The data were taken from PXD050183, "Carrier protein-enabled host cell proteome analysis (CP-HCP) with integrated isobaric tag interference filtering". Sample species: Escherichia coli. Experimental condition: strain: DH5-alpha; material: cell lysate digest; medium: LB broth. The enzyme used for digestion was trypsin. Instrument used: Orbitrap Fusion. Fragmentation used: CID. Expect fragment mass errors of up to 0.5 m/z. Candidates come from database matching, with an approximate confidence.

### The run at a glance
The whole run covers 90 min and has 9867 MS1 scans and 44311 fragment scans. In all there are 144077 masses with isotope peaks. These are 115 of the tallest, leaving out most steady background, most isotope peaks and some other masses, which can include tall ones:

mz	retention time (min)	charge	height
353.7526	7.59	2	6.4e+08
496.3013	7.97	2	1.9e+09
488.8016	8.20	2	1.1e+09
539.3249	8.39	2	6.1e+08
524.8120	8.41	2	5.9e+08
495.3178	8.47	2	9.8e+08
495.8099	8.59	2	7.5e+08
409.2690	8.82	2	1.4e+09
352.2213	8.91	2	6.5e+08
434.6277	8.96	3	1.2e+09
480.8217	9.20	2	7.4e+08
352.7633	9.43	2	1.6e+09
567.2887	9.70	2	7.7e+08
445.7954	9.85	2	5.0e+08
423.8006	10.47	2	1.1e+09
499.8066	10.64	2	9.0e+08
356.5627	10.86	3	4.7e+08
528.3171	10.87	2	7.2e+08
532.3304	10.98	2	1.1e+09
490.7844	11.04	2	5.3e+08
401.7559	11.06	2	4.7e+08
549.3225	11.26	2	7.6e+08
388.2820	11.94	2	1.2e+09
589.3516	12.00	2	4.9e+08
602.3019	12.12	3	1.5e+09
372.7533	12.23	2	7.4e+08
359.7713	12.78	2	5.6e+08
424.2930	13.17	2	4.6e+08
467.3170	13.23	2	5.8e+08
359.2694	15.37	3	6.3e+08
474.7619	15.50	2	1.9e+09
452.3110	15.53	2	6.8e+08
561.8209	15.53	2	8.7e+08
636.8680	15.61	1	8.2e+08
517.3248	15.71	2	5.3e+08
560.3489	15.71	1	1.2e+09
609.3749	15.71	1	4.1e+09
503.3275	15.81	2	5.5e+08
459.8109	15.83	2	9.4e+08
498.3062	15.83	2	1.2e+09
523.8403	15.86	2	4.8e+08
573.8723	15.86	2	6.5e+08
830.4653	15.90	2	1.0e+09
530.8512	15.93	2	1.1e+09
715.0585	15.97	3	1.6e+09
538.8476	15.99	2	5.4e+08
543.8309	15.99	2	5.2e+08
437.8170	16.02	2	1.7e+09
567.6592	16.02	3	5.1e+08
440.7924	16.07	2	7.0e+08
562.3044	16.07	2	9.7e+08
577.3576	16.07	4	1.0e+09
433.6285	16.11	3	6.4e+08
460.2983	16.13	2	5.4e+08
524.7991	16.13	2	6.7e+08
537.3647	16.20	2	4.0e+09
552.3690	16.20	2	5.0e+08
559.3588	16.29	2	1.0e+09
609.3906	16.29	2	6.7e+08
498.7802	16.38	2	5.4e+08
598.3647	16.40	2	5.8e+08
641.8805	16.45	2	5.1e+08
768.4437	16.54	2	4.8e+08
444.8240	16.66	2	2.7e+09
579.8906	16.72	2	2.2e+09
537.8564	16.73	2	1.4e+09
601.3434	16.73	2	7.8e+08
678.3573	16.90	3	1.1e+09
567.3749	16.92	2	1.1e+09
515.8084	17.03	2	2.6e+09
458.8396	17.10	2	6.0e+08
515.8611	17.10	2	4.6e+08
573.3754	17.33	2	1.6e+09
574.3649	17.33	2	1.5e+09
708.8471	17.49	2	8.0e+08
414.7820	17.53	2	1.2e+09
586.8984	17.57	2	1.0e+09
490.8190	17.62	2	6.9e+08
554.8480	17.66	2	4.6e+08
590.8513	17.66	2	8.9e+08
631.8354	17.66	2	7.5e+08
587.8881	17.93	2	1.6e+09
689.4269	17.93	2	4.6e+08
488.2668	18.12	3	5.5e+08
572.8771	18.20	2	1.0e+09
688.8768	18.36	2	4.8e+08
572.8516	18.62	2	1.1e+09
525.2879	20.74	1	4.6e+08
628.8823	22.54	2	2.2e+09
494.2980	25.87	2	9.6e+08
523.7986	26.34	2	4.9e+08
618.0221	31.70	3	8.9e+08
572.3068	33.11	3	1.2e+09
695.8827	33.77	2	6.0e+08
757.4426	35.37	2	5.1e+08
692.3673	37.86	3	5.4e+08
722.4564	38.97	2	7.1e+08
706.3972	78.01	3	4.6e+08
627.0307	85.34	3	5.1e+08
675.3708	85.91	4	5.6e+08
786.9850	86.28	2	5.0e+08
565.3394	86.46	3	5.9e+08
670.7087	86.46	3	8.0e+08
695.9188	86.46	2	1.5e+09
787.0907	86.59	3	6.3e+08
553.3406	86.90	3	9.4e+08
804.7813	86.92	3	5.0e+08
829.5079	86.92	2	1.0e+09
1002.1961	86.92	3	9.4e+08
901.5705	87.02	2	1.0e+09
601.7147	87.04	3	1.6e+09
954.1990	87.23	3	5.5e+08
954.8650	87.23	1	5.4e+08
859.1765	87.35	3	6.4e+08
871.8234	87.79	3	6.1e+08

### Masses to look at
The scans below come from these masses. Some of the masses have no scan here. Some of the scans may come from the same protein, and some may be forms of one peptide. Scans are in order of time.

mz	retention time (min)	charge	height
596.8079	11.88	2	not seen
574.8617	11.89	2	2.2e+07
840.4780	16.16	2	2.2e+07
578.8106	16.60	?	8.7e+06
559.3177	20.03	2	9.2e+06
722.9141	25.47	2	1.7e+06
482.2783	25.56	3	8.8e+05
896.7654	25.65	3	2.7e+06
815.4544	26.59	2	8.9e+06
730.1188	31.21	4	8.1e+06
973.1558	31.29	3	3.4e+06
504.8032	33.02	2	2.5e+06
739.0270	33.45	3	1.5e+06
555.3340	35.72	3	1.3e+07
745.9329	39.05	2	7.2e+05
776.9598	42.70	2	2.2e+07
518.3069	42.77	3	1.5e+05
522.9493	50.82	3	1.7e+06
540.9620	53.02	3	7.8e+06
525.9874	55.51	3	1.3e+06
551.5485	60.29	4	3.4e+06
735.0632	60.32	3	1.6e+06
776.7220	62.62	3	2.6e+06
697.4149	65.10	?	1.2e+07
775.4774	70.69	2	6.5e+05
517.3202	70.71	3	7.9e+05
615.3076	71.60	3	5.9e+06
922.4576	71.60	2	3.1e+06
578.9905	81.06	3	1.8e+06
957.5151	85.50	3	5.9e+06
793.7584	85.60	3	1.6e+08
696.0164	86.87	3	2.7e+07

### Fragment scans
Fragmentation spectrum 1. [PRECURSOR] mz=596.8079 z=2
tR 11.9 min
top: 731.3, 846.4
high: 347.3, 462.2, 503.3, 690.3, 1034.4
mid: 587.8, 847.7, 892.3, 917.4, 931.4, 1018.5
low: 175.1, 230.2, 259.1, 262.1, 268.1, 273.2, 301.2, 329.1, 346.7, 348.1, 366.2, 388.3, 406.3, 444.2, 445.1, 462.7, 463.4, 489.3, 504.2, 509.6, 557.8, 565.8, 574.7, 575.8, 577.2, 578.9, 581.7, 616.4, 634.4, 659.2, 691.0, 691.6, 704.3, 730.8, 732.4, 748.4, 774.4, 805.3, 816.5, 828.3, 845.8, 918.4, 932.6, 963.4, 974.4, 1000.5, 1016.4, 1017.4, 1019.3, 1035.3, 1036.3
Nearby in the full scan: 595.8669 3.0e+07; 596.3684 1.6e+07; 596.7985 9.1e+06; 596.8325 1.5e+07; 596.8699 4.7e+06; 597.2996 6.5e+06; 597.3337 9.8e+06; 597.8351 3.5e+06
Ions assigned:
| m/z | ion |
|---|---|
| 175.1 | y1 |
| 259.1 | y2-NH3 |
| 273.2 | a1 |
| 301.2 | b1 |
| 347.3 | y3 |
| 388.3 | b2 |
| 444.2 | y4-H2O |
| 445.1 | y4-NH3 |
| 462.2 | y4 |
| 503.3 | b3 |
| 504.2 | b3 isotope |
| 587.8 | prec-H2O^2 |
| 616.4 | b4 |
| 690.3 | y6 |
| 731.3 | b5 |
| 732.4 | b5 isotope |
| 805.3 | y7 |
| 828.3 | b6-H2O |
| 846.4 | b6 |
| 892.3 | y8 |
| 917.4 | b7 |
| 918.4 | b7 isotope |
| 1000.5 | b8-H2O |
| 1018.5 | b8 |
| 1019.3 | b8 isotope |
Suggested sequence: (+229.16)-ASDLDDATR
Probability: 99%
From: ATP synthase subunit alpha (atpA, P0ABB2)

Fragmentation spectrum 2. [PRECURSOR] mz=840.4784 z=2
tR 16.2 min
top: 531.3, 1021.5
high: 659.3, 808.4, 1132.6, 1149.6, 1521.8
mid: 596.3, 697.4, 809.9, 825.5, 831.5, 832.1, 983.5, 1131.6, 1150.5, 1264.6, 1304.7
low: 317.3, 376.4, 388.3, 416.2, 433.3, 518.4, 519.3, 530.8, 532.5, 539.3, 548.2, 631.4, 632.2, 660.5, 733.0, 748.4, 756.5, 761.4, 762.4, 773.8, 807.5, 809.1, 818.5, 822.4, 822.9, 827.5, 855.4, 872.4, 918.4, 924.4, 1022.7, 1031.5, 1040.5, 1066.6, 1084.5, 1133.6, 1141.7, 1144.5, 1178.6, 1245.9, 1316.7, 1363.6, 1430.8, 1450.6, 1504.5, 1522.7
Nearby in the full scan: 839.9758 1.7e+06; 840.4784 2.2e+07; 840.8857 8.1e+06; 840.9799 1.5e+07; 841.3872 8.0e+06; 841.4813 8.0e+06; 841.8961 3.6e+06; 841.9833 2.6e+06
Ions assigned:
| m/z | ion |
|---|---|
| 317.3 | b1 |
| 388.3 | a2 |
| 416.2 | b2 |
| 531.3 | b3 |
| 532.5 | b3 isotope |
| 539.3 | y2 |
| 596.3 | y3 |
| 631.4 | a4 |
| 659.3 | b4 |
| 660.5 | b4 isotope |
| 697.4 | y4 |
| 756.5 | b5 |
| 807.5 | y5-H2O |
| 808.4 | y5-NH3 |
| 825.5 | y5 |
| 827.5 | a6 |
| 831.5 | prec-H2O^2 |
| 855.4 | b6 |
| 983.5 | b7 |
| 1021.5 | y7 |
| 1022.7 | y7 isotope |
| 1066.6 | b8-H2O |
| 1084.5 | b8 |
| 1131.6 | y8-H2O |
| 1132.6 | y8-NH3 |
| 1133.6 | y8-NH3 isotope |
| 1149.6 | y8 |
| 1150.5 | y8 isotope |
| 1264.6 | y9 |
| 1304.7 | b10 |
Suggested sequence: (+229.16)-SVDQPVQTGYK(+229.16)
Probability: 99%
From: ATP synthase subunit alpha (atpA, P0ABB2)

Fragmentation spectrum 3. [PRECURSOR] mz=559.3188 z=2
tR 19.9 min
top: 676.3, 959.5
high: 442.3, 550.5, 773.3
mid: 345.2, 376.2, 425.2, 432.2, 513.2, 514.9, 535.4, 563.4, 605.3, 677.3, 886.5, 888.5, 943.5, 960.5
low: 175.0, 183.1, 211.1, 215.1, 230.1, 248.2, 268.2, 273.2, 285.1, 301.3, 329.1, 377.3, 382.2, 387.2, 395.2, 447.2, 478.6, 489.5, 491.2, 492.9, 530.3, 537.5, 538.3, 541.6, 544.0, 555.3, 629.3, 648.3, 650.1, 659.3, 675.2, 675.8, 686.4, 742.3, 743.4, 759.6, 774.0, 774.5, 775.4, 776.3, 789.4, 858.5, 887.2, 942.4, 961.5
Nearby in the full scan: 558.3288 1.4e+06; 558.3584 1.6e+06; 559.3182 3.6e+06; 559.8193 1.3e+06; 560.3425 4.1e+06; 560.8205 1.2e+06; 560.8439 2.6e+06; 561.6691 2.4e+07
Ions assigned:
| m/z | ion |
|---|---|
| 175.0 | y1 |
| 215.1 | y2-NH3 |
| 345.2 | y3 or b1 |
| 425.2 | y4-NH3 |
| 432.2 | b2 |
| 442.3 | y4 |
| 535.4 | a3 |
| 550.5 | prec-H2O^2 |
| 555.3 | y5 |
| 563.4 | b3 |
| 648.3 | a4 |
| 676.3 | b4 |
| 677.3 | b4 isotope |
| 686.4 | y6 |
| 773.3 | y7 or b5 |
| 858.5 | a6 |
| 886.5 | b6 |
| 943.5 | b7 |
Suggested sequence: (+229.16)-DSMIPIGR
Probability: 99%
From: ATP synthase subunit alpha (atpA, P0ABB2)

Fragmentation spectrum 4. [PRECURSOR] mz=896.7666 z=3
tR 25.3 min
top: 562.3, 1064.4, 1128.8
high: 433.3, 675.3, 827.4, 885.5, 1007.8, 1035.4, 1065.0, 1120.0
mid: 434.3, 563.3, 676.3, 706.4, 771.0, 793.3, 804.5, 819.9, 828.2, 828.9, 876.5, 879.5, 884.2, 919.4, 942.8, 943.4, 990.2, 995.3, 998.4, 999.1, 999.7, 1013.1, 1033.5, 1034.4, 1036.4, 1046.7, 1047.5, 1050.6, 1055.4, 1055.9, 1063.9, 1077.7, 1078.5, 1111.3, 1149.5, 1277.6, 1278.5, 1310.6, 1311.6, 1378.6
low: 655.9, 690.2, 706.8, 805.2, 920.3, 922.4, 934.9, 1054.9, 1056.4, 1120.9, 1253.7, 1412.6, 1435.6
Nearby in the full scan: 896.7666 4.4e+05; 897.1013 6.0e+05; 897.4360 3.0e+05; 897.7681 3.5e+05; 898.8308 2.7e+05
Ions assigned:
| m/z | ion |
|---|---|
| 433.3 | y2 |
| 434.3 | y2 isotope |
| 562.3 | y3 |
| 563.3 | y3 isotope |
| 655.9 | y10^2 |
| 675.3 | y4 |
| 676.3 | y4 isotope |
| 690.2 | b12^2 |
| 706.4 | y11^2 |
| 793.3 | b7 |
| 804.5 | y5 |
| 827.4 | y13^2 |
| 876.5 | b16-H2O^2 |
| 884.2 | y14^2 |
| 885.5 | b16^2 |
| 919.4 | y6 |
| 920.3 | y6 isotope |
| 922.4 | b8 |
| 942.8 | b17^2 |
| 998.4 | b18-H2O^2 |
| 1007.8 | b18^2 |
| 1033.5 | y7 |
| 1035.4 | b9 |
| 1036.4 | b9 isotope |
| 1054.9 | b19-H2O^2 |
| 1064.4 | b19^2 |
| 1128.8 | b20^2 |
| 1149.5 | b10 |
| 1253.7 | y9 |
| 1277.6 | b11 |
| 1278.5 | b11 isotope |
| 1310.6 | y10 |
| 1311.6 | y10 isotope |
| 1378.6 | b12 |
| 1435.6 | b13 |
Suggested sequence: DHAPLMQEINQTGGYNDEIEGK(+229.16)
Probability: 99%
From: ATP synthase subunit alpha (atpA, P0ABB2)

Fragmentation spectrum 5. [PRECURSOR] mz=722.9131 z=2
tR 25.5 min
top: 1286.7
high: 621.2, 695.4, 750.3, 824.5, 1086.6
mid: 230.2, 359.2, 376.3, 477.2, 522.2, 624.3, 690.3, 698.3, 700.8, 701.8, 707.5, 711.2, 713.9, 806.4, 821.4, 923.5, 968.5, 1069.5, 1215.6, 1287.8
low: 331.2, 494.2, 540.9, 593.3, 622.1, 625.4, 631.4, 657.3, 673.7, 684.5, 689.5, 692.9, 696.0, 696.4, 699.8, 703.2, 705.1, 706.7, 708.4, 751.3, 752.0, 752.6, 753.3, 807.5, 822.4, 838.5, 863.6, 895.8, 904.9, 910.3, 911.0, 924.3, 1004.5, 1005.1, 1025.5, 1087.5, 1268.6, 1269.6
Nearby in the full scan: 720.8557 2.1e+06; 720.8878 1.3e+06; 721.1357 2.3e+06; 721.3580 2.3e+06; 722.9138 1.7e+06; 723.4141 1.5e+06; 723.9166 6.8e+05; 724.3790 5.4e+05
Ions assigned:
| m/z | ion |
|---|---|
| 331.2 | a1 |
| 359.2 | b1 |
| 376.3 | y1 |
| 477.2 | y2 |
| 494.2 | a2 |
| 522.2 | b2 |
| 593.3 | a3 |
| 621.2 | b3 |
| 622.1 | b3 isotope |
| 624.3 | y3 |
| 625.4 | y3 isotope |
| 695.4 | y4 |
| 713.9 | prec-H2O^2 |
| 750.3 | b4 |
| 751.3 | b4 isotope |
| 806.4 | y5-H2O |
| 821.4 | b5 |
| 822.4 | b5 isotope |
| 824.5 | y5 |
| 923.5 | y6 |
| 924.3 | y6 isotope |
| 968.5 | b6 |
| 1069.5 | b7 |
| 1086.6 | y7 |
| 1087.5 | y7 isotope |
Suggested sequence: (+229.16)-EYVEAFTK(+229.16)
Probability: 99%
From: ATP synthase subunit alpha (atpA, P0ABB2)

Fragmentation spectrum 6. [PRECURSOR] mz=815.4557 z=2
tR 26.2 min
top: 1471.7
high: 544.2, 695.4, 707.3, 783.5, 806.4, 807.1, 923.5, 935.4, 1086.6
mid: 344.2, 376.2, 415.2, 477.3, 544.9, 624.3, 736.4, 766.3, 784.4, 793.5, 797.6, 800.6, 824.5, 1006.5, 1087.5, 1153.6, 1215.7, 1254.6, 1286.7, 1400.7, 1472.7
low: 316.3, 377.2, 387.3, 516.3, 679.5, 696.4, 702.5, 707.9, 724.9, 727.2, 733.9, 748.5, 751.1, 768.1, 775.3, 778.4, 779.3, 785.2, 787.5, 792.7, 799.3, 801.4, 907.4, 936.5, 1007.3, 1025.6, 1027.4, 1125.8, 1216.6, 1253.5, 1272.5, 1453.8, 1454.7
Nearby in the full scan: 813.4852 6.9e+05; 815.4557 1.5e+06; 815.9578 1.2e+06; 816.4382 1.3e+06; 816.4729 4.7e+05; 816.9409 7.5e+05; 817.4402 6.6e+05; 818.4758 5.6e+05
Against scan 5, the neutral mass is about 185.09 Da heavier. Recurring here: scan 5's y1, y2, y3, y4, y5, y6 and y7. Moved by the same mass: scan 5's b1 to 544.2 (b3 here), b2 to 707.3 (b4 here), b4 to 935.4 (b6 here), b5 to 1006.5 (b7 here), b6 to 1153.6 (b8 here).
Ions assigned:
| m/z | ion |
|---|---|
| 316.3 | a1 |
| 344.2 | b1 |
| 376.2 | y1 |
| 377.2 | y1 isotope |
| 387.3 | a2 |
| 415.2 | b2 |
| 477.3 | y2 |
| 516.3 | a3 |
| 544.2 | b3 |
| 624.3 | y3 |
| 679.5 | a4 |
| 695.4 | y4 |
| 696.4 | y4 isotope |
| 707.3 | b4 |
| 778.4 | a5 |
| 824.5 | y5 |
| 907.4 | a6 |
| 923.5 | y6 |
| 935.4 | b6 |
| 936.5 | b6 isotope |
| 1006.5 | b7 |
| 1007.3 | b7 isotope |
| 1086.6 | y7 |
| 1087.5 | y7 isotope |
| 1153.6 | b8 |
| 1215.7 | y8 |
| 1216.6 | y8 isotope |
| 1254.6 | b9 |
| 1286.7 | y9 |
Suggested sequence: (+229.16)-NAEYVEAFTK(+229.16)
Probability: 99%
From: ATP synthase subunit alpha (atpA, P0ABB2)

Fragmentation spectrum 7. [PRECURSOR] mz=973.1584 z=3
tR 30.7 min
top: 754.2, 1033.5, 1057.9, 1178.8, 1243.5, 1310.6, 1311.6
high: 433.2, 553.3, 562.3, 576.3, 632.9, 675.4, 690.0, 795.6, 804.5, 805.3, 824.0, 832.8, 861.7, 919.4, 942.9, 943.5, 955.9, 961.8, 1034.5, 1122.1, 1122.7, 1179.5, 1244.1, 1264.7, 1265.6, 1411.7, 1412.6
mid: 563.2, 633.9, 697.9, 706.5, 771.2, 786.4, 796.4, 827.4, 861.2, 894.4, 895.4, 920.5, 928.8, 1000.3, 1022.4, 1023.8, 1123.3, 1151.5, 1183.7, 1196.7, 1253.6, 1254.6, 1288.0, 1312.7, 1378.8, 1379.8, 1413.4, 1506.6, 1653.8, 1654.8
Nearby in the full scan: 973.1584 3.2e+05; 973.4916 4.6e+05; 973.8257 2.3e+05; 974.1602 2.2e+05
Relative to scan 4, this peptide measures about 229.18 Da heavier. Recurring here: scan 4's y4, y5, y6, y7, y9, y10, y11^2 and y13^2. Moved by the same mass: that scan's b7 to 1022.4, b8 to 1151.5, b9 to 1264.7, b10 to 1378.8, b11 to 1506.6.
Ions assigned:
| m/z | ion |
|---|---|
| 433.2 | y2 |
| 553.3 | b3 |
| 562.3 | y3 |
| 563.2 | y3 isotope |
| 576.3 | b8^2 |
| 632.9 | b9^2 |
| 675.4 | y4 |
| 690.0 | b10^2 |
| 706.5 | y11^2 |
| 754.2 | b11^2 |
| 786.4 | y5-H2O |
| 804.5 | y5 |
| 805.3 | y5 isotope |
| 824.0 | b13-H2O^2 |
| 827.4 | y13^2 |
| 832.8 | b13^2 |
| 861.7 | b14^2 |
| 894.4 | b6 |
| 919.4 | y6 |
| 920.5 | y6 isotope |
| 943.5 | b15^2 |
| 1000.3 | b16^2 |
| 1022.4 | b7 |
| 1033.5 | y7 |
| 1034.5 | y7 isotope |
| 1057.9 | b17^2 |
| 1122.1 | b18^2 |
| 1151.5 | b8 |
| 1178.8 | b19^2 |
| 1196.7 | y8 |
| 1243.5 | b20^2 |
| 1253.6 | y9 |
| 1264.7 | b9 |
| 1265.6 | b9 isotope |
| 1310.6 | y10 |
| 1311.6 | y10 isotope |
| 1378.8 | b10 |
| 1379.8 | b10 isotope |
| 1411.7 | y11 |
| 1412.6 | y11 isotope |
| 1506.6 | b11 |
| 1653.8 | y13 |
Suggested sequence: (+229.16)-DHAPLMQEINQTGGYNDEIEGK(+229.16)
Probability: 99%
From: ATP synthase subunit alpha (atpA, P0ABB2)

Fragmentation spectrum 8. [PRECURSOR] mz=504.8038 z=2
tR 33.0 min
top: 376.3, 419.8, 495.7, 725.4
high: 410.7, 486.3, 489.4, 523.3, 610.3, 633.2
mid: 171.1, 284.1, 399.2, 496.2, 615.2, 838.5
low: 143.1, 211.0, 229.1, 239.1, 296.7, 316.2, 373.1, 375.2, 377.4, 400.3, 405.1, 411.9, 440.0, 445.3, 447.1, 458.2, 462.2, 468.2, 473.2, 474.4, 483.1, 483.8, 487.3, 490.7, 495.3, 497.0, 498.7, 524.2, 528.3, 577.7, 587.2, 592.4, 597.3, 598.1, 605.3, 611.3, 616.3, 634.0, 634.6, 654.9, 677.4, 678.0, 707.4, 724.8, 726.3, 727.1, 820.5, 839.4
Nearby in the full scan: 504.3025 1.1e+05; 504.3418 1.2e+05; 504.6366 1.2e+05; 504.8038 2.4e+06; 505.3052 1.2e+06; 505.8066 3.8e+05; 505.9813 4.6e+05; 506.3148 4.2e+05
Ions assigned:
| m/z | ion |
|---|---|
| 171.1 | b2 |
| 284.1 | b3 |
| 376.3 | y1 |
| 377.4 | y1 isotope |
| 399.2 | b4 |
| 400.3 | b4 isotope |
| 419.8 | y5^2 |
| 458.2 | a5 |
| 468.2 | b5-H2O |
| 486.3 | b5 |
| 487.3 | b5 isotope |
| 495.7 | prec-H2O^2 |
| 523.3 | y2 |
| 524.2 | y2 isotope |
| 592.4 | y3-H2O |
| 605.3 | a6 |
| 610.3 | y3 |
| 611.3 | y3 isotope |
| 615.2 | b6-H2O |
| 633.2 | b6 |
| 707.4 | y4-H2O |
| 725.4 | y4 |
| 726.3 | y4 isotope |
| 838.5 | y5 |
| 839.4 | y5 isotope |
Suggested sequence: GILDSFK(+229.16)
Probability: 99%
From: ATP synthase subunit alpha (atpA, P0ABB2)

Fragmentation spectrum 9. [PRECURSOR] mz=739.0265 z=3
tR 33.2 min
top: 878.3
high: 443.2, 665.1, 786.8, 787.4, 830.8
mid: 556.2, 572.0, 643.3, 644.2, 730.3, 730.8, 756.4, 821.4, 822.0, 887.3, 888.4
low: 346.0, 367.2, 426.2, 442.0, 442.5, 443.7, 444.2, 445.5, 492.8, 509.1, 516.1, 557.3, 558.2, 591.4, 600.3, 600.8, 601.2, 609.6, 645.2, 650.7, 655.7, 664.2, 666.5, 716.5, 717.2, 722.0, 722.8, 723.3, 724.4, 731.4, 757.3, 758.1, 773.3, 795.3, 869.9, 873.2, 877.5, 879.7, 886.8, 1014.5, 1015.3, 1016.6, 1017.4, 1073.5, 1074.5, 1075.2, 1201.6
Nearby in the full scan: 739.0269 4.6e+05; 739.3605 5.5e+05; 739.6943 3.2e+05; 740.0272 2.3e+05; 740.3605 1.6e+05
Ions assigned:
| m/z | ion |
|---|---|
| 443.2 | y4 |
| 556.2 | y5 |
| 557.3 | y5 isotope |
| 572.0 | b8^2 |
| 600.3 | b9^2 |
| 643.3 | y6 |
| 665.1 | b10^2 |
| 723.3 | b5 |
| 724.4 | b5 isotope |
| 730.3 | b11^2 |
| 756.4 | y7 |
| 757.3 | y7 isotope |
| 786.8 | b12^2 |
| 821.4 | b13-H2O^2 |
| 830.8 | b13^2 |
| 878.3 | b14-H2O^2 or b14-NH3^2 |
| 886.8 | b14^2 |
| 1014.5 | b7 |
| 1073.5 | y10 |
| 1074.5 | y10 isotope |
| 1201.6 | y11 |
Suggested sequence: (+229.16)-HGLADC(+57.02)MQGEMISLPGNR
Probability: 99%
From: ATP synthase subunit alpha (atpA, P0ABB2)

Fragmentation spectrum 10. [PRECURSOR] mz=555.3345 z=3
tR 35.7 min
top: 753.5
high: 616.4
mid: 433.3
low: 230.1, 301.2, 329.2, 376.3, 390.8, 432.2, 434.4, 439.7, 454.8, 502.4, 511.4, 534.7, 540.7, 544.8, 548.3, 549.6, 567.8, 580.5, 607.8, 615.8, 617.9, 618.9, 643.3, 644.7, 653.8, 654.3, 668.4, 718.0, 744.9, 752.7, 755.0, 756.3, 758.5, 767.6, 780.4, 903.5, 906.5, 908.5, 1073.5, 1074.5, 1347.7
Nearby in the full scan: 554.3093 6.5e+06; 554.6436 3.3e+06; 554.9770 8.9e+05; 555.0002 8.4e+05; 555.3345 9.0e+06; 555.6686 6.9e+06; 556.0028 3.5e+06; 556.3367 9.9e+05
Ions assigned:
| m/z | ion |
|---|---|
| 329.2 | b1 |
| 433.3 | y2 |
| 434.4 | y2 isotope |
| 549.6 | prec-H2O^3 |
| 616.4 | b10^2 |
| 618.9 | y10^2 |
| 668.4 | y11^2 |
| 908.5 | y7 |
Suggested sequence: (+229.16)-VVNTLGAPIDGK(+229.16) + a sodium ion in place of a proton (+21.982 Da) (site open)
Probability: 90%
From: ATP synthase subunit alpha (atpA, P0ABB2)

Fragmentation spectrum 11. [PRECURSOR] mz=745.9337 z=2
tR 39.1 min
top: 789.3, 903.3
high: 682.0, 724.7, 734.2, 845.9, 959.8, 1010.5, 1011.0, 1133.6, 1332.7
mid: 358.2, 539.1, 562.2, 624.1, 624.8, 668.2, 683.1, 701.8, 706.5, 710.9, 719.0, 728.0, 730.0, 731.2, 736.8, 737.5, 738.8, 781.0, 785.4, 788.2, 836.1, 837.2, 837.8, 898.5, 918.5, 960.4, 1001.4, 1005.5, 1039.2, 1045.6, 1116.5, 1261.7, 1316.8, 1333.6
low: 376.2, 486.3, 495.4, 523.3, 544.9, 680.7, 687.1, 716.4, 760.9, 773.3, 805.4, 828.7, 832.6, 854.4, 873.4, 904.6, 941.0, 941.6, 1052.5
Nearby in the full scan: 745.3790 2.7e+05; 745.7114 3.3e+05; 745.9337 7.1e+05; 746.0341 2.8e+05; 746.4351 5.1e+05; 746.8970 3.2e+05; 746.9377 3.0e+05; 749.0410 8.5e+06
Ions assigned:
| m/z | ion |
|---|---|
| 358.2 | b1 |
| 486.3 | b2 |
| 736.8 | prec-H2O^2 |
| 785.4 | b5 |
| 805.4 | y7 |
| 898.5 | b6 |
| 918.5 | y8 |
| 1005.5 | y9 |
| 1045.6 | b7 |
| 1116.5 | b8 or y10-NH3 |
| 1133.6 | y10 |
| 1316.8 | b10 |
Suggested sequence: (+229.16)-QQSLVLFAAER
Probability: 99%
From: ATP synthase subunit alpha (atpA, P0ABB2)

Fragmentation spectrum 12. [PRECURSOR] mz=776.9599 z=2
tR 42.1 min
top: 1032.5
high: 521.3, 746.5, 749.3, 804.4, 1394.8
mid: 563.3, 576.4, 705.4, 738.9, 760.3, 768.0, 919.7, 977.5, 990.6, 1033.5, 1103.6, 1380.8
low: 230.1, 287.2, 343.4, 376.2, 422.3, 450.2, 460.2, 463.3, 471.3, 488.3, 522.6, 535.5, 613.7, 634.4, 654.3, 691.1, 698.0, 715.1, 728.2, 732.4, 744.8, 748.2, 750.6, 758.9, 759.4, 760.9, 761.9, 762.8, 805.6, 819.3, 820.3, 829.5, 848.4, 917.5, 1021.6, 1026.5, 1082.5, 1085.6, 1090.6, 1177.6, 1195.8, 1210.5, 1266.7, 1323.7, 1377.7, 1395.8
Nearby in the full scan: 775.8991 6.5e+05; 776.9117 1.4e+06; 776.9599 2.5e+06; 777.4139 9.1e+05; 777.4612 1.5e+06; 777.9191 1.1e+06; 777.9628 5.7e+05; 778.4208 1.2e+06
Ions assigned:
| m/z | ion |
|---|---|
| 287.2 | b1 |
| 376.2 | y1 |
| 422.3 | a2 |
| 450.2 | b2 |
| 460.2 | y6^2 |
| 463.3 | y2 |
| 535.5 | a3 |
| 563.3 | b3 |
| 576.4 | y3 |
| 634.4 | b4 |
| 705.4 | y4 |
| 749.3 | b5 |
| 768.0 | prec-H2O^2 |
| 804.4 | y5 |
| 805.6 | y5 isotope |
| 848.4 | b6 |
| 919.7 | y6 |
| 977.5 | b7 |
| 990.6 | y7 |
| 1085.6 | y8-H2O |
| 1090.6 | b8 |
| 1103.6 | y8 |
| 1177.6 | b9 |
| 1266.7 | y9 |
Suggested sequence: (+229.16)-GYLADVELSK(+229.16)
Probability: 99%
From: ATP synthase subunit alpha (atpA, P0ABB2)

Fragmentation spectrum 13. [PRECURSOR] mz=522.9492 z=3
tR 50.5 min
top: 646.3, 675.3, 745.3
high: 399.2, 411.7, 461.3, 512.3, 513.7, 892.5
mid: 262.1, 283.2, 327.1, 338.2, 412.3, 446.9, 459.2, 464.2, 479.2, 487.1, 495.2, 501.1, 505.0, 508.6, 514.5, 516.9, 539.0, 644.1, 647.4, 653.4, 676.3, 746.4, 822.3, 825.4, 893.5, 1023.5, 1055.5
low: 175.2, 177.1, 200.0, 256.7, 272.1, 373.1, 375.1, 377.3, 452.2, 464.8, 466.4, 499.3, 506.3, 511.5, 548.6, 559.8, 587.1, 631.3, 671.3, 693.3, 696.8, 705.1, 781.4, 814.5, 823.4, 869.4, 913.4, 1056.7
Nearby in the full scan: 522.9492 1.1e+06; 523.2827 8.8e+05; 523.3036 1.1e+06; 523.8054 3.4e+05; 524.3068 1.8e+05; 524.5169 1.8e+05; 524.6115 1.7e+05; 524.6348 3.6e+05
Ions assigned:
| m/z | ion |
|---|---|
| 175.2 | y1 |
| 200.0 | y3^2 |
| 256.7 | y4^2 |
| 262.1 | y2 |
| 338.2 | y5^2 |
| 373.1 | b5^2 |
| 377.3 | b1 |
| 399.2 | y3 |
| 411.7 | y6^2 |
| 446.9 | b6^2 |
| 452.2 | y7-H2O^2 |
| 461.3 | y7^2 |
| 495.2 | y4-NH3 |
| 512.3 | y4 |
| 516.9 | prec-H2O^3 |
| 646.3 | b4 |
| 647.4 | b4 isotope |
| 653.4 | b9^2 |
| 675.3 | y5 |
| 676.3 | y5 isotope |
| 696.8 | b10^2 |
| 745.3 | b5 |
| 746.4 | b5 isotope |
| 822.3 | y6 |
| 823.4 | y6 isotope |
| 892.5 | b6 |
| 893.5 | b6 isotope |
| 1055.5 | b7 |
| 1056.7 | b7 isotope |
Suggested sequence: (+229.16)-FPGDVFYLHSR
Probability: 99%
From: ATP synthase subunit alpha (atpA, P0ABB2)

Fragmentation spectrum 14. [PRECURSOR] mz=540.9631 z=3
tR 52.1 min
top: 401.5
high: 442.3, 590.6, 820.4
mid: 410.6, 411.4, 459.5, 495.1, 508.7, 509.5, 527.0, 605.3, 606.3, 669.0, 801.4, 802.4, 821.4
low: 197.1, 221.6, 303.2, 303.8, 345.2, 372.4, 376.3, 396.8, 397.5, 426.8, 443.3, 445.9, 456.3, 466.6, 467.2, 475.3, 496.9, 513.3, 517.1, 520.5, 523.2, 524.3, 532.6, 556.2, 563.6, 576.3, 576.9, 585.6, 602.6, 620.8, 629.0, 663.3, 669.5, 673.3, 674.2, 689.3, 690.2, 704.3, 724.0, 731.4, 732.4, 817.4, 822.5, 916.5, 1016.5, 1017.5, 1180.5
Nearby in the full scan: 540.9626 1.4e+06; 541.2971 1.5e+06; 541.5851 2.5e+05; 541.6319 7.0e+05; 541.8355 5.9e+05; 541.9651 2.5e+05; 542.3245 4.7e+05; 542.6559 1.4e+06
Ions assigned: no assignments
Suggested sequence: no confident match

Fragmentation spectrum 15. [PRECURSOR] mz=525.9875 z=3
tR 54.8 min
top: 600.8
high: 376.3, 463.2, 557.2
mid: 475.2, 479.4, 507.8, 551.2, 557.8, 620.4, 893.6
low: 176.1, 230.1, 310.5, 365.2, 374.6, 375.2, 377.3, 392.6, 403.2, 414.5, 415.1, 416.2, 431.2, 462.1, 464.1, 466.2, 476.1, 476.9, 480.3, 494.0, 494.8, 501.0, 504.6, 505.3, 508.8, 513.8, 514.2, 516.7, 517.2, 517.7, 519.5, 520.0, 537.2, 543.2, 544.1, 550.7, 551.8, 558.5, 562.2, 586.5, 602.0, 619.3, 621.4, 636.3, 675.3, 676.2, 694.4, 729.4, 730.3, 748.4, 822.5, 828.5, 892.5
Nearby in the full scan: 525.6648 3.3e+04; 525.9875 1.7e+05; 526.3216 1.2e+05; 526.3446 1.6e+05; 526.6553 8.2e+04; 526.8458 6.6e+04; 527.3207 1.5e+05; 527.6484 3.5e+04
Ions assigned:
| m/z | ion |
|---|---|
| 374.6 | y5^2 |
| 376.3 | y1 |
| 377.3 | y1 isotope |
| 463.2 | y2 |
| 464.1 | y2 isotope |
| 479.4 | b7^2 |
| 507.8 | b8^2 |
| 557.2 | b9^2 |
| 562.2 | y3 |
| 600.8 | b10^2 |
| 619.3 | y4 |
| 729.4 | b5 |
| 748.4 | y5 |
| 828.5 | b6 |
Suggested sequence: (+229.16)-SVAELVEGVSK(+229.16)
Probability: 99%
From: Guanosine-3',5'-bis(diphosphate) 3'-pyrophosphohydrolase (spoT, P0AG25)

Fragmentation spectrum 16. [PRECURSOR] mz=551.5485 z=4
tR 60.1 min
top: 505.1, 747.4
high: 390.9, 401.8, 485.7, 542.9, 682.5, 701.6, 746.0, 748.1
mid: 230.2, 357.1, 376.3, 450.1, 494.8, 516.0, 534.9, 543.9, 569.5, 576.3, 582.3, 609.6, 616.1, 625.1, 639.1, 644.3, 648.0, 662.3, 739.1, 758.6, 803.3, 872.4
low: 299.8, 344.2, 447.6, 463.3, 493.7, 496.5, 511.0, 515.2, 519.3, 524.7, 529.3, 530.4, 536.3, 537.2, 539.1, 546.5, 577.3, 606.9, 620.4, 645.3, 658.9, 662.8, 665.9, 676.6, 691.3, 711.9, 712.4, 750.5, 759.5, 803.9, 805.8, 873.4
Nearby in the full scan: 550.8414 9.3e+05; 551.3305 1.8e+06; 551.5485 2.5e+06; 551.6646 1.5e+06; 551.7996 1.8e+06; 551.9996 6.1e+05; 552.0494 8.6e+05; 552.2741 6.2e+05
Ions assigned:
| m/z | ion |
|---|---|
| 344.2 | b4^2 |
| 376.3 | y1 |
| 401.8 | b5^2 |
| 463.3 | y2 |
| 493.7 | b7^2 |
| 576.3 | y3 |
| 577.3 | y3 isotope |
| 606.9 | b9^2 |
| 609.6 | y8^2 |
| 665.9 | y9^2 |
| 701.6 | y10^2 |
| 746.0 | b11^2 |
Suggested sequence: (+229.16)-DRGEDALIIYDDLSK(+229.16) plus a sodium ion in place of a proton (+21.982 Da), site not determined
Probability: 90%
From: ATP synthase subunit alpha (atpA, P0ABB2)

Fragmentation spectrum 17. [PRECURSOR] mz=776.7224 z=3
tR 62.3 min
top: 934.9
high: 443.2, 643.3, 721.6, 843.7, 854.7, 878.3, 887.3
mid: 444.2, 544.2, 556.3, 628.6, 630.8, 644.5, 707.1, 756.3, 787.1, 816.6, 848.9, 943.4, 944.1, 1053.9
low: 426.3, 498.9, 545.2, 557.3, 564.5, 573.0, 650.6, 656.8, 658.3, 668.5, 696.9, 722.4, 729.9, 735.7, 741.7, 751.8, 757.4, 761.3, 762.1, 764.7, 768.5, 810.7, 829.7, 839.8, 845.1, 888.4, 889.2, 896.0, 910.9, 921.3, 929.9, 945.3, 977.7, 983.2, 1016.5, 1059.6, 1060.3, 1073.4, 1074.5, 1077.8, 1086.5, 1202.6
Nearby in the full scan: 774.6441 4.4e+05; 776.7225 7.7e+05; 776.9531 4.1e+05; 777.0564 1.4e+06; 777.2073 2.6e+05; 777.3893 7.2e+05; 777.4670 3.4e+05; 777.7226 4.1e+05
Compared with scan 9, this peptide measures about 113.09 Da heavier. The peaks in common include that scan's y4, y5, y6, y7 and y10. Moved by the same mass, divided by the ion's charge: that scan's b8^2 to 628.6 (b9^2 here), b11^2 to 787.1 (b12^2 here), b12^2 to 843.7 (b13^2 here), b14^2 to 943.4 (b15^2 here).
Ions assigned:
| m/z | ion |
|---|---|
| 443.2 | y4 |
| 444.2 | y4 isotope |
| 556.3 | y5 |
| 557.3 | y5 isotope |
| 628.6 | b9^2 |
| 643.3 | y6 |
| 644.5 | y6 isotope |
| 721.6 | b11^2 or b5 |
| 756.3 | y7 |
| 787.1 | b12^2 |
| 839.8 | y15^2 |
| 843.7 | b13^2 |
| 878.3 | b14-H2O^2 or b14-NH3^2 |
| 887.3 | y8 |
| 888.4 | y8 isotope |
| 934.9 | b15-H2O^2 or b15-NH3^2 |
| 943.4 | b15^2 |
| 1016.5 | y9 |
| 1073.4 | y10 |
| 1074.5 | y10 isotope |
Suggested sequence: (+229.16)-IHGLADC(+57.02)MQGEMISLPGNR
Probability: 99%
From: ATP synthase subunit alpha (atpA, P0ABB2)

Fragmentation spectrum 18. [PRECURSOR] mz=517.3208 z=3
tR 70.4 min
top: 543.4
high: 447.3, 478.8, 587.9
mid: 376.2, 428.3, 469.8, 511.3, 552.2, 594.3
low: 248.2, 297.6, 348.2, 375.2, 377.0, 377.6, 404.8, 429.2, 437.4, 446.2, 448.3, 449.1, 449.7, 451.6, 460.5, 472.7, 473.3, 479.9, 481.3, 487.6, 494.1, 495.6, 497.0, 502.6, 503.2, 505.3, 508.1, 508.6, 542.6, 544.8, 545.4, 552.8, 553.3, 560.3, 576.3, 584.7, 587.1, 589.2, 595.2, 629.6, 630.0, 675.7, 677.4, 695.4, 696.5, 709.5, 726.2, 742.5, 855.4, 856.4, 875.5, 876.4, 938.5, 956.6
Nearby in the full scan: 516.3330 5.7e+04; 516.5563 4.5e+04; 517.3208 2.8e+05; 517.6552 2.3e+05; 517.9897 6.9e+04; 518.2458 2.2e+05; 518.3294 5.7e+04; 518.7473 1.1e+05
Ions assigned:
| m/z | ion |
|---|---|
| 297.6 | y3^2 |
| 348.2 | y4^2 |
| 376.2 | y1 |
| 377.0 | y1 isotope |
| 404.8 | y5^2 |
| 428.3 | b7^2 |
| 447.3 | y2 |
| 448.3 | y2 isotope |
| 469.8 | b8-H2O^2 |
| 478.8 | b8^2 |
| 543.4 | b9-H2O^2 |
| 552.2 | b9^2 |
| 576.3 | y3-H2O |
| 587.9 | b10^2 |
| 594.3 | y3 |
| 595.2 | y3 isotope |
| 695.4 | y4 |
| 696.5 | y4 isotope |
| 742.5 | b6 |
| 855.4 | b7 |
| 856.4 | b7 isotope |
| 938.5 | b8-H2O |
Suggested sequence: (+229.16)-GADGVLITFAK(+229.16)
Probability: 99%
From: Guanosine-3',5'-bis(diphosphate) 3'-pyrophosphohydrolase (spoT, P0AG25)

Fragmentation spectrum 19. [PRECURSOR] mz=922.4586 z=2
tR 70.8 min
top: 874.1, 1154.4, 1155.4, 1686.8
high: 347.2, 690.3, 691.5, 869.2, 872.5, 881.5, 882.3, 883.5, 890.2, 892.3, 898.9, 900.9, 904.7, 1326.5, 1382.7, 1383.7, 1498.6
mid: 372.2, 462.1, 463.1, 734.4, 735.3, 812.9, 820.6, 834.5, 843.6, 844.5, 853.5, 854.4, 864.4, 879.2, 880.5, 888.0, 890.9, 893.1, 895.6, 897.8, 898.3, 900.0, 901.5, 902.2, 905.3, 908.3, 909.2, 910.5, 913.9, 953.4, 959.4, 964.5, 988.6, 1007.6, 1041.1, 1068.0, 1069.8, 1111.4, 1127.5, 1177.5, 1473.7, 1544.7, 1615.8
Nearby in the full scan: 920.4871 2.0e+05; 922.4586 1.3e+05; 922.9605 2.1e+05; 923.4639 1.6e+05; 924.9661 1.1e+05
Compared with scan 1, this peptide measures about 651.30 Da heavier. The peaks in common include scan 1's y3, y4, y6 and y8. Shifted by that mass: that scan's b3 to 1154.4 (b9 here), b5 to 1382.7 (b11 here).
Ions assigned:
| m/z | ion |
|---|---|
| 347.2 | y3 |
| 372.2 | b2 |
| 462.1 | y4 |
| 690.3 | y6 |
| 734.4 | b5 |
| 853.5 | a6 |
| 864.4 | b6-NH3 |
| 881.5 | b6 |
| 892.3 | y8 |
| 1154.4 | b9 |
| 1382.7 | b11 |
Suggested sequence: (+229.16)-AAFSQFASDLDDATR
Probability: 99%
From: ATP synthase subunit alpha (atpA, P0ABB2)

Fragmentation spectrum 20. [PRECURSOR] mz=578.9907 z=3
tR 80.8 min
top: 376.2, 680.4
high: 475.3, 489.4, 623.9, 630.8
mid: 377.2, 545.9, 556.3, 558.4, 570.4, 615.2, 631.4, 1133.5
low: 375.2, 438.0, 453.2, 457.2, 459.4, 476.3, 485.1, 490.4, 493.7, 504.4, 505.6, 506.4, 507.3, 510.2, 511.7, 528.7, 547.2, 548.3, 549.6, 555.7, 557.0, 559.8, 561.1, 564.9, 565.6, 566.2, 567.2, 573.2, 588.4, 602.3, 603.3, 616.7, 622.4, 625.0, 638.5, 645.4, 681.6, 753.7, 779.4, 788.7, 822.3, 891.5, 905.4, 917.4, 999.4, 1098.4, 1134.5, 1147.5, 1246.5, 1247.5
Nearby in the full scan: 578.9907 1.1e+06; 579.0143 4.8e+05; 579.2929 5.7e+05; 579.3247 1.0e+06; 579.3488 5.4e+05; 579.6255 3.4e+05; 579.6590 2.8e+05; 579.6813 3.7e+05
Ions assigned:
| m/z | ion |
|---|---|
| 376.2 | y1 |
| 377.2 | y1 isotope |
| 489.4 | y2 |
| 490.4 | y2 isotope |
| 556.3 | b5-H2O |
| 558.4 | b10-H2O^2 |
| 567.2 | b10^2 |
| 602.3 | y3 |
| 603.3 | y3 isotope |
| 615.2 | b11-H2O^2 or b11-NH3^2 |
| 623.9 | b11^2 |
| 680.4 | b12^2 |
| 917.4 | b8 |
| 1133.5 | b10 |
| 1134.5 | b10 isotope |
| 1246.5 | b11 |
| 1247.5 | b11 isotope |
Suggested sequence: MQLNSTEISELIK(+229.16)
Probability: 99%
From: ATP synthase subunit alpha (atpA, P0ABB2)

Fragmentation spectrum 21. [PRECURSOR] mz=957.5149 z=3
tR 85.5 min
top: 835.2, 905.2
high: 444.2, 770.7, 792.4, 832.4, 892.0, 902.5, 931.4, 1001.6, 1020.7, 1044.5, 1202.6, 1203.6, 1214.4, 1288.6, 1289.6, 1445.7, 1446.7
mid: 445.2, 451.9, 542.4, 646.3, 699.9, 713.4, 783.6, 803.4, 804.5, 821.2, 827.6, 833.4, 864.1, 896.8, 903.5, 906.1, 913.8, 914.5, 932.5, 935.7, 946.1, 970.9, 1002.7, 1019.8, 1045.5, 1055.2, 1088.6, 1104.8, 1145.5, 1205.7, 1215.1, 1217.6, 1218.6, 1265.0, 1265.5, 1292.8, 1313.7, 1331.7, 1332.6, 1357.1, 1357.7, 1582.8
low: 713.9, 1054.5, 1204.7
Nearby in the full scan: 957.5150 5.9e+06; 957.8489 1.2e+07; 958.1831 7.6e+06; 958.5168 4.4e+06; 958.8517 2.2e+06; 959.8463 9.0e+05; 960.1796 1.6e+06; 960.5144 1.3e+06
Ions assigned:
| m/z | ion |
|---|---|
| 444.2 | y4 |
| 445.2 | y4 isotope |
| 646.3 | y6 |
| 713.4 | b11^2 |
| 770.7 | b12^2 |
| 792.4 | y15^2 |
| 803.4 | b5 |
| 827.6 | y16^2 |
| 832.4 | y8 |
| 833.4 | y8 isotope |
| 835.2 | b13^2 |
| 892.0 | y17^2 |
| 902.5 | b6 |
| 903.5 | b6 isotope |
| 913.8 | b15^2 |
| 931.4 | y9 |
| 932.5 | y9 isotope |
| 935.7 | y18^2 |
| 970.9 | b16^2 |
| 1001.6 | b7 |
| 1019.8 | b17^2 |
| 1044.5 | y10 |
| 1045.5 | y10 isotope |
| 1054.5 | b18-H2O^2 |
| 1088.6 | b8 |
| 1145.5 | y11 |
| 1202.6 | y12 |
| 1214.4 | b21^2 |
| 1217.6 | b9 |
| 1218.6 | b9 isotope |
| 1265.0 | y24^2 |
| 1288.6 | b10 |
| 1331.7 | y13 |
| 1332.6 | y13 isotope |
| 1445.7 | y14 |
| 1446.7 | y14 isotope |
| 1582.8 | y15 |
Suggested sequence: (+229.16)-IAQFNVVSEAHNEGTIVSVSDGVIR
Probability: 99%
From: ATP synthase subunit alpha (atpA, P0ABB2)

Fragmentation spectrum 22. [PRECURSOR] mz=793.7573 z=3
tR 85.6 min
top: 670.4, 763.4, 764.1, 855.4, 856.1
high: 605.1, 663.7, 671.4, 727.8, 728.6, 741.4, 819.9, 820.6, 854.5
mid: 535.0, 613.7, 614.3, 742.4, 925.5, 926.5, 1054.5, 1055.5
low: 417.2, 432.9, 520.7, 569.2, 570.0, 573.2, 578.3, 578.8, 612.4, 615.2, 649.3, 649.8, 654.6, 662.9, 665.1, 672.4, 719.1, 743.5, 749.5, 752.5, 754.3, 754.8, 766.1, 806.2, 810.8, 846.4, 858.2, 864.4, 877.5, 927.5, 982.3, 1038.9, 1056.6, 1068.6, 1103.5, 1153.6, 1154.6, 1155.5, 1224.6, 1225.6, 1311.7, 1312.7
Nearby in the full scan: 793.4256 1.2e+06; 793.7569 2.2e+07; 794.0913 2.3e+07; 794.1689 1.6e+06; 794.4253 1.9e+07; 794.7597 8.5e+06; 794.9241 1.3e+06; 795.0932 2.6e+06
Ions assigned:
| m/z | ion |
|---|---|
| 417.2 | y3 |
| 535.0 | b8^2 |
| 573.2 | y5 |
| 578.3 | b9^2 |
| 612.4 | b4 |
| 613.7 | b10^2 |
| 663.7 | b11^2 |
| 670.4 | y6 |
| 671.4 | y6 isotope |
| 727.8 | b12^2 |
| 741.4 | y7 |
| 742.4 | y7 isotope |
| 763.4 | b13^2 |
| 819.9 | b14^2 |
| 854.5 | y8 |
| 855.4 | b15^2 |
| 864.4 | b6 |
| 925.5 | y9 |
| 926.5 | y9 isotope |
| 1054.5 | y10 |
| 1055.5 | y10 isotope |
| 1068.6 | b8 |
| 1153.6 | y11 |
| 1154.6 | y11 isotope |
| 1224.6 | y12 |
| 1225.6 | y12 isotope |
| 1311.7 | y13 |
Suggested sequence: (+229.16)-GPLDHDGFSAVEAIAPGVIER
Probability: 99%
From: ATP synthase subunit alpha (atpA, P0ABB2)

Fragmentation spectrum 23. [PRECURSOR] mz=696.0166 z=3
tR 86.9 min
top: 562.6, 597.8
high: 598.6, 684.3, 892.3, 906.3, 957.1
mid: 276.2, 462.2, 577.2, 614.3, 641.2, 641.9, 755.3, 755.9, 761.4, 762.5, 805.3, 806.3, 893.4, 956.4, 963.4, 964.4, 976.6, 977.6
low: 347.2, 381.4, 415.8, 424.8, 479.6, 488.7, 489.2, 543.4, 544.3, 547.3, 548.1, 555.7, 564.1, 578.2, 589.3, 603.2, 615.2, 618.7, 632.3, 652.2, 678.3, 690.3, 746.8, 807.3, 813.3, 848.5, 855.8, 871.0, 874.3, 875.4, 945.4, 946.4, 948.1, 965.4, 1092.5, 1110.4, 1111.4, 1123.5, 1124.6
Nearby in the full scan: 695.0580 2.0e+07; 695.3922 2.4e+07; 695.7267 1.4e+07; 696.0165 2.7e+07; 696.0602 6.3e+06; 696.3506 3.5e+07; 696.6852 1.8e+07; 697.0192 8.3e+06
Relative to scan 19, the neutral mass is about 242.13 Da heavier. The peaks in common include that scan's y3, y4, y6 and y8. Moved by the same mass: scan 19's b2 to 614.3 (b4 here), b5 to 976.6 (b7 here), b6 to 1123.5 (b8 here).
Ions assigned:
| m/z | ion |
|---|---|
| 276.2 | y2 |
| 347.2 | y3 |
| 424.8 | b6^2 |
| 462.2 | y4 |
| 543.4 | b3 |
| 555.7 | y10^2 |
| 562.6 | b8^2 |
| 577.2 | y5 |
| 578.2 | y5 isotope |
| 597.8 | b9^2 |
| 614.3 | b4 |
| 615.2 | b4 isotope |
| 632.3 | b10-H2O^2 |
| 641.2 | b10^2 |
| 690.3 | y6 |
| 755.9 | b12^2 |
| 761.4 | b5 |
| 762.5 | b5 isotope |
| 805.3 | y7 |
| 806.3 | y7 isotope |
| 848.5 | b6 |
| 855.8 | y16-NH3^2 or y16-H2O^2 |
| 892.3 | y8 |
| 893.4 | y8 isotope |
| 906.3 | b15^2 |
| 945.4 | y9-H2O |
| 956.4 | b16^2 |
| 963.4 | y9 |
| 964.4 | y9 isotope |
| 976.6 | b7 |
| 977.6 | b7 isotope |
| 1092.5 | y10-H2O |
| 1110.4 | y10 |
| 1111.4 | y10 isotope |
| 1123.5 | b8 |
Suggested sequence: (+229.16)-ELAAFSQFASDLDDATR
Probability: 99%
From: ATP synthase subunit alpha (atpA, P0ABB2)

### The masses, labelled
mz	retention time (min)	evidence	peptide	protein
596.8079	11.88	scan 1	(+229.16)-ASDLDDATR	atpA
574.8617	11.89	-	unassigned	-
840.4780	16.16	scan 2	(+229.16)-SVDQPVQTGYK(+229.16)	atpA
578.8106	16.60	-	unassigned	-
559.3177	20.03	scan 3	(+229.16)-DSMIPIGR	atpA
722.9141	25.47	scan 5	(+229.16)-EYVEAFTK(+229.16)	atpA
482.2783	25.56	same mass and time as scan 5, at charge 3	(+229.16)-EYVEAFTK(+229.16)	atpA
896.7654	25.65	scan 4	DHAPLMQEINQTGGYNDEIEGK(+229.16)	atpA
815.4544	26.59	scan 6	(+229.16)-NAEYVEAFTK(+229.16)	atpA
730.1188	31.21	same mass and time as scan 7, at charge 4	(+229.16)-DHAPLMQEINQTGGYNDEIEGK(+229.16)	atpA
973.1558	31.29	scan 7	(+229.16)-DHAPLMQEINQTGGYNDEIEGK(+229.16)	atpA
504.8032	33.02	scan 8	GILDSFK(+229.16)	atpA
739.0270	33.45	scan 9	(+229.16)-HGLADC(+57.02)MQGEMISLPGNR	atpA
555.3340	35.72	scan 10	(+229.16)-VVNTLGAPIDGK(+229.16) plus a sodium ion in place of a proton (+21.982 Da), site not determined	atpA
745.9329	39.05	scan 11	(+229.16)-QQSLVLFAAER	atpA
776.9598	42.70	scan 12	(+229.16)-GYLADVELSK(+229.16)	atpA
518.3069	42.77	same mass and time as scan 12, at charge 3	(+229.16)-GYLADVELSK(+229.16)	atpA
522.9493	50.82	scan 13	(+229.16)-FPGDVFYLHSR	atpA
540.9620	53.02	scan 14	unassigned	-
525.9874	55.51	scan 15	(+229.16)-SVAELVEGVSK(+229.16)	spoT
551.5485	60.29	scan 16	(+229.16)-DRGEDALIIYDDLSK(+229.16) plus a sodium ion in place of a proton (+21.982 Da), site not determined	atpA
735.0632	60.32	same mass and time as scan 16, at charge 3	(+229.16)-DRGEDALIIYDDLSK(+229.16) + a sodium ion in place of a proton (+21.982 Da) (site open)	atpA
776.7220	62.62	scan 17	(+229.16)-IHGLADC(+57.02)MQGEMISLPGNR	atpA
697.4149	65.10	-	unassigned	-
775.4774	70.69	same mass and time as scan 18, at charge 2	(+229.16)-GADGVLITFAK(+229.16)	spoT
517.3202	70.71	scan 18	(+229.16)-GADGVLITFAK(+229.16)	spoT
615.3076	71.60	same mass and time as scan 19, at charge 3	(+229.16)-AAFSQFASDLDDATR	atpA
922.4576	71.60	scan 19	(+229.16)-AAFSQFASDLDDATR	atpA
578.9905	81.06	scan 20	MQLNSTEISELIK(+229.16)	atpA
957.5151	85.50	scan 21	(+229.16)-IAQFNVVSEAHNEGTIVSVSDGVIR	atpA
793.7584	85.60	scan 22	(+229.16)-GPLDHDGFSAVEAIAPGVIER	atpA
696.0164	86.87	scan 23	(+229.16)-ELAAFSQFASDLDDATR	atpA

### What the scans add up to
- Scans 1, 2, 3, 4, 5, 6, 7, 8, 9, 10, 11, 12, 13, 16, 17, 19, 20, 21, 22 and 23: 19 peptides of ATP synthase subunit alpha (atpA, P0ABB2). These scans cover residues 1-13, 16-59, 107-139, 141-151, 154-161, 251-265, 286-296, 305-314, 402-418, 443-463, 478-499 and 502-508 of its 513 residues.
- Scans 15 and 18: 2 peptides of Guanosine-3',5'-bis(diphosphate) 3'-pyrophosphohydrolase (spoT, P0AG25). These scans cover residues 92-102 and 562-572 of its 702 residues.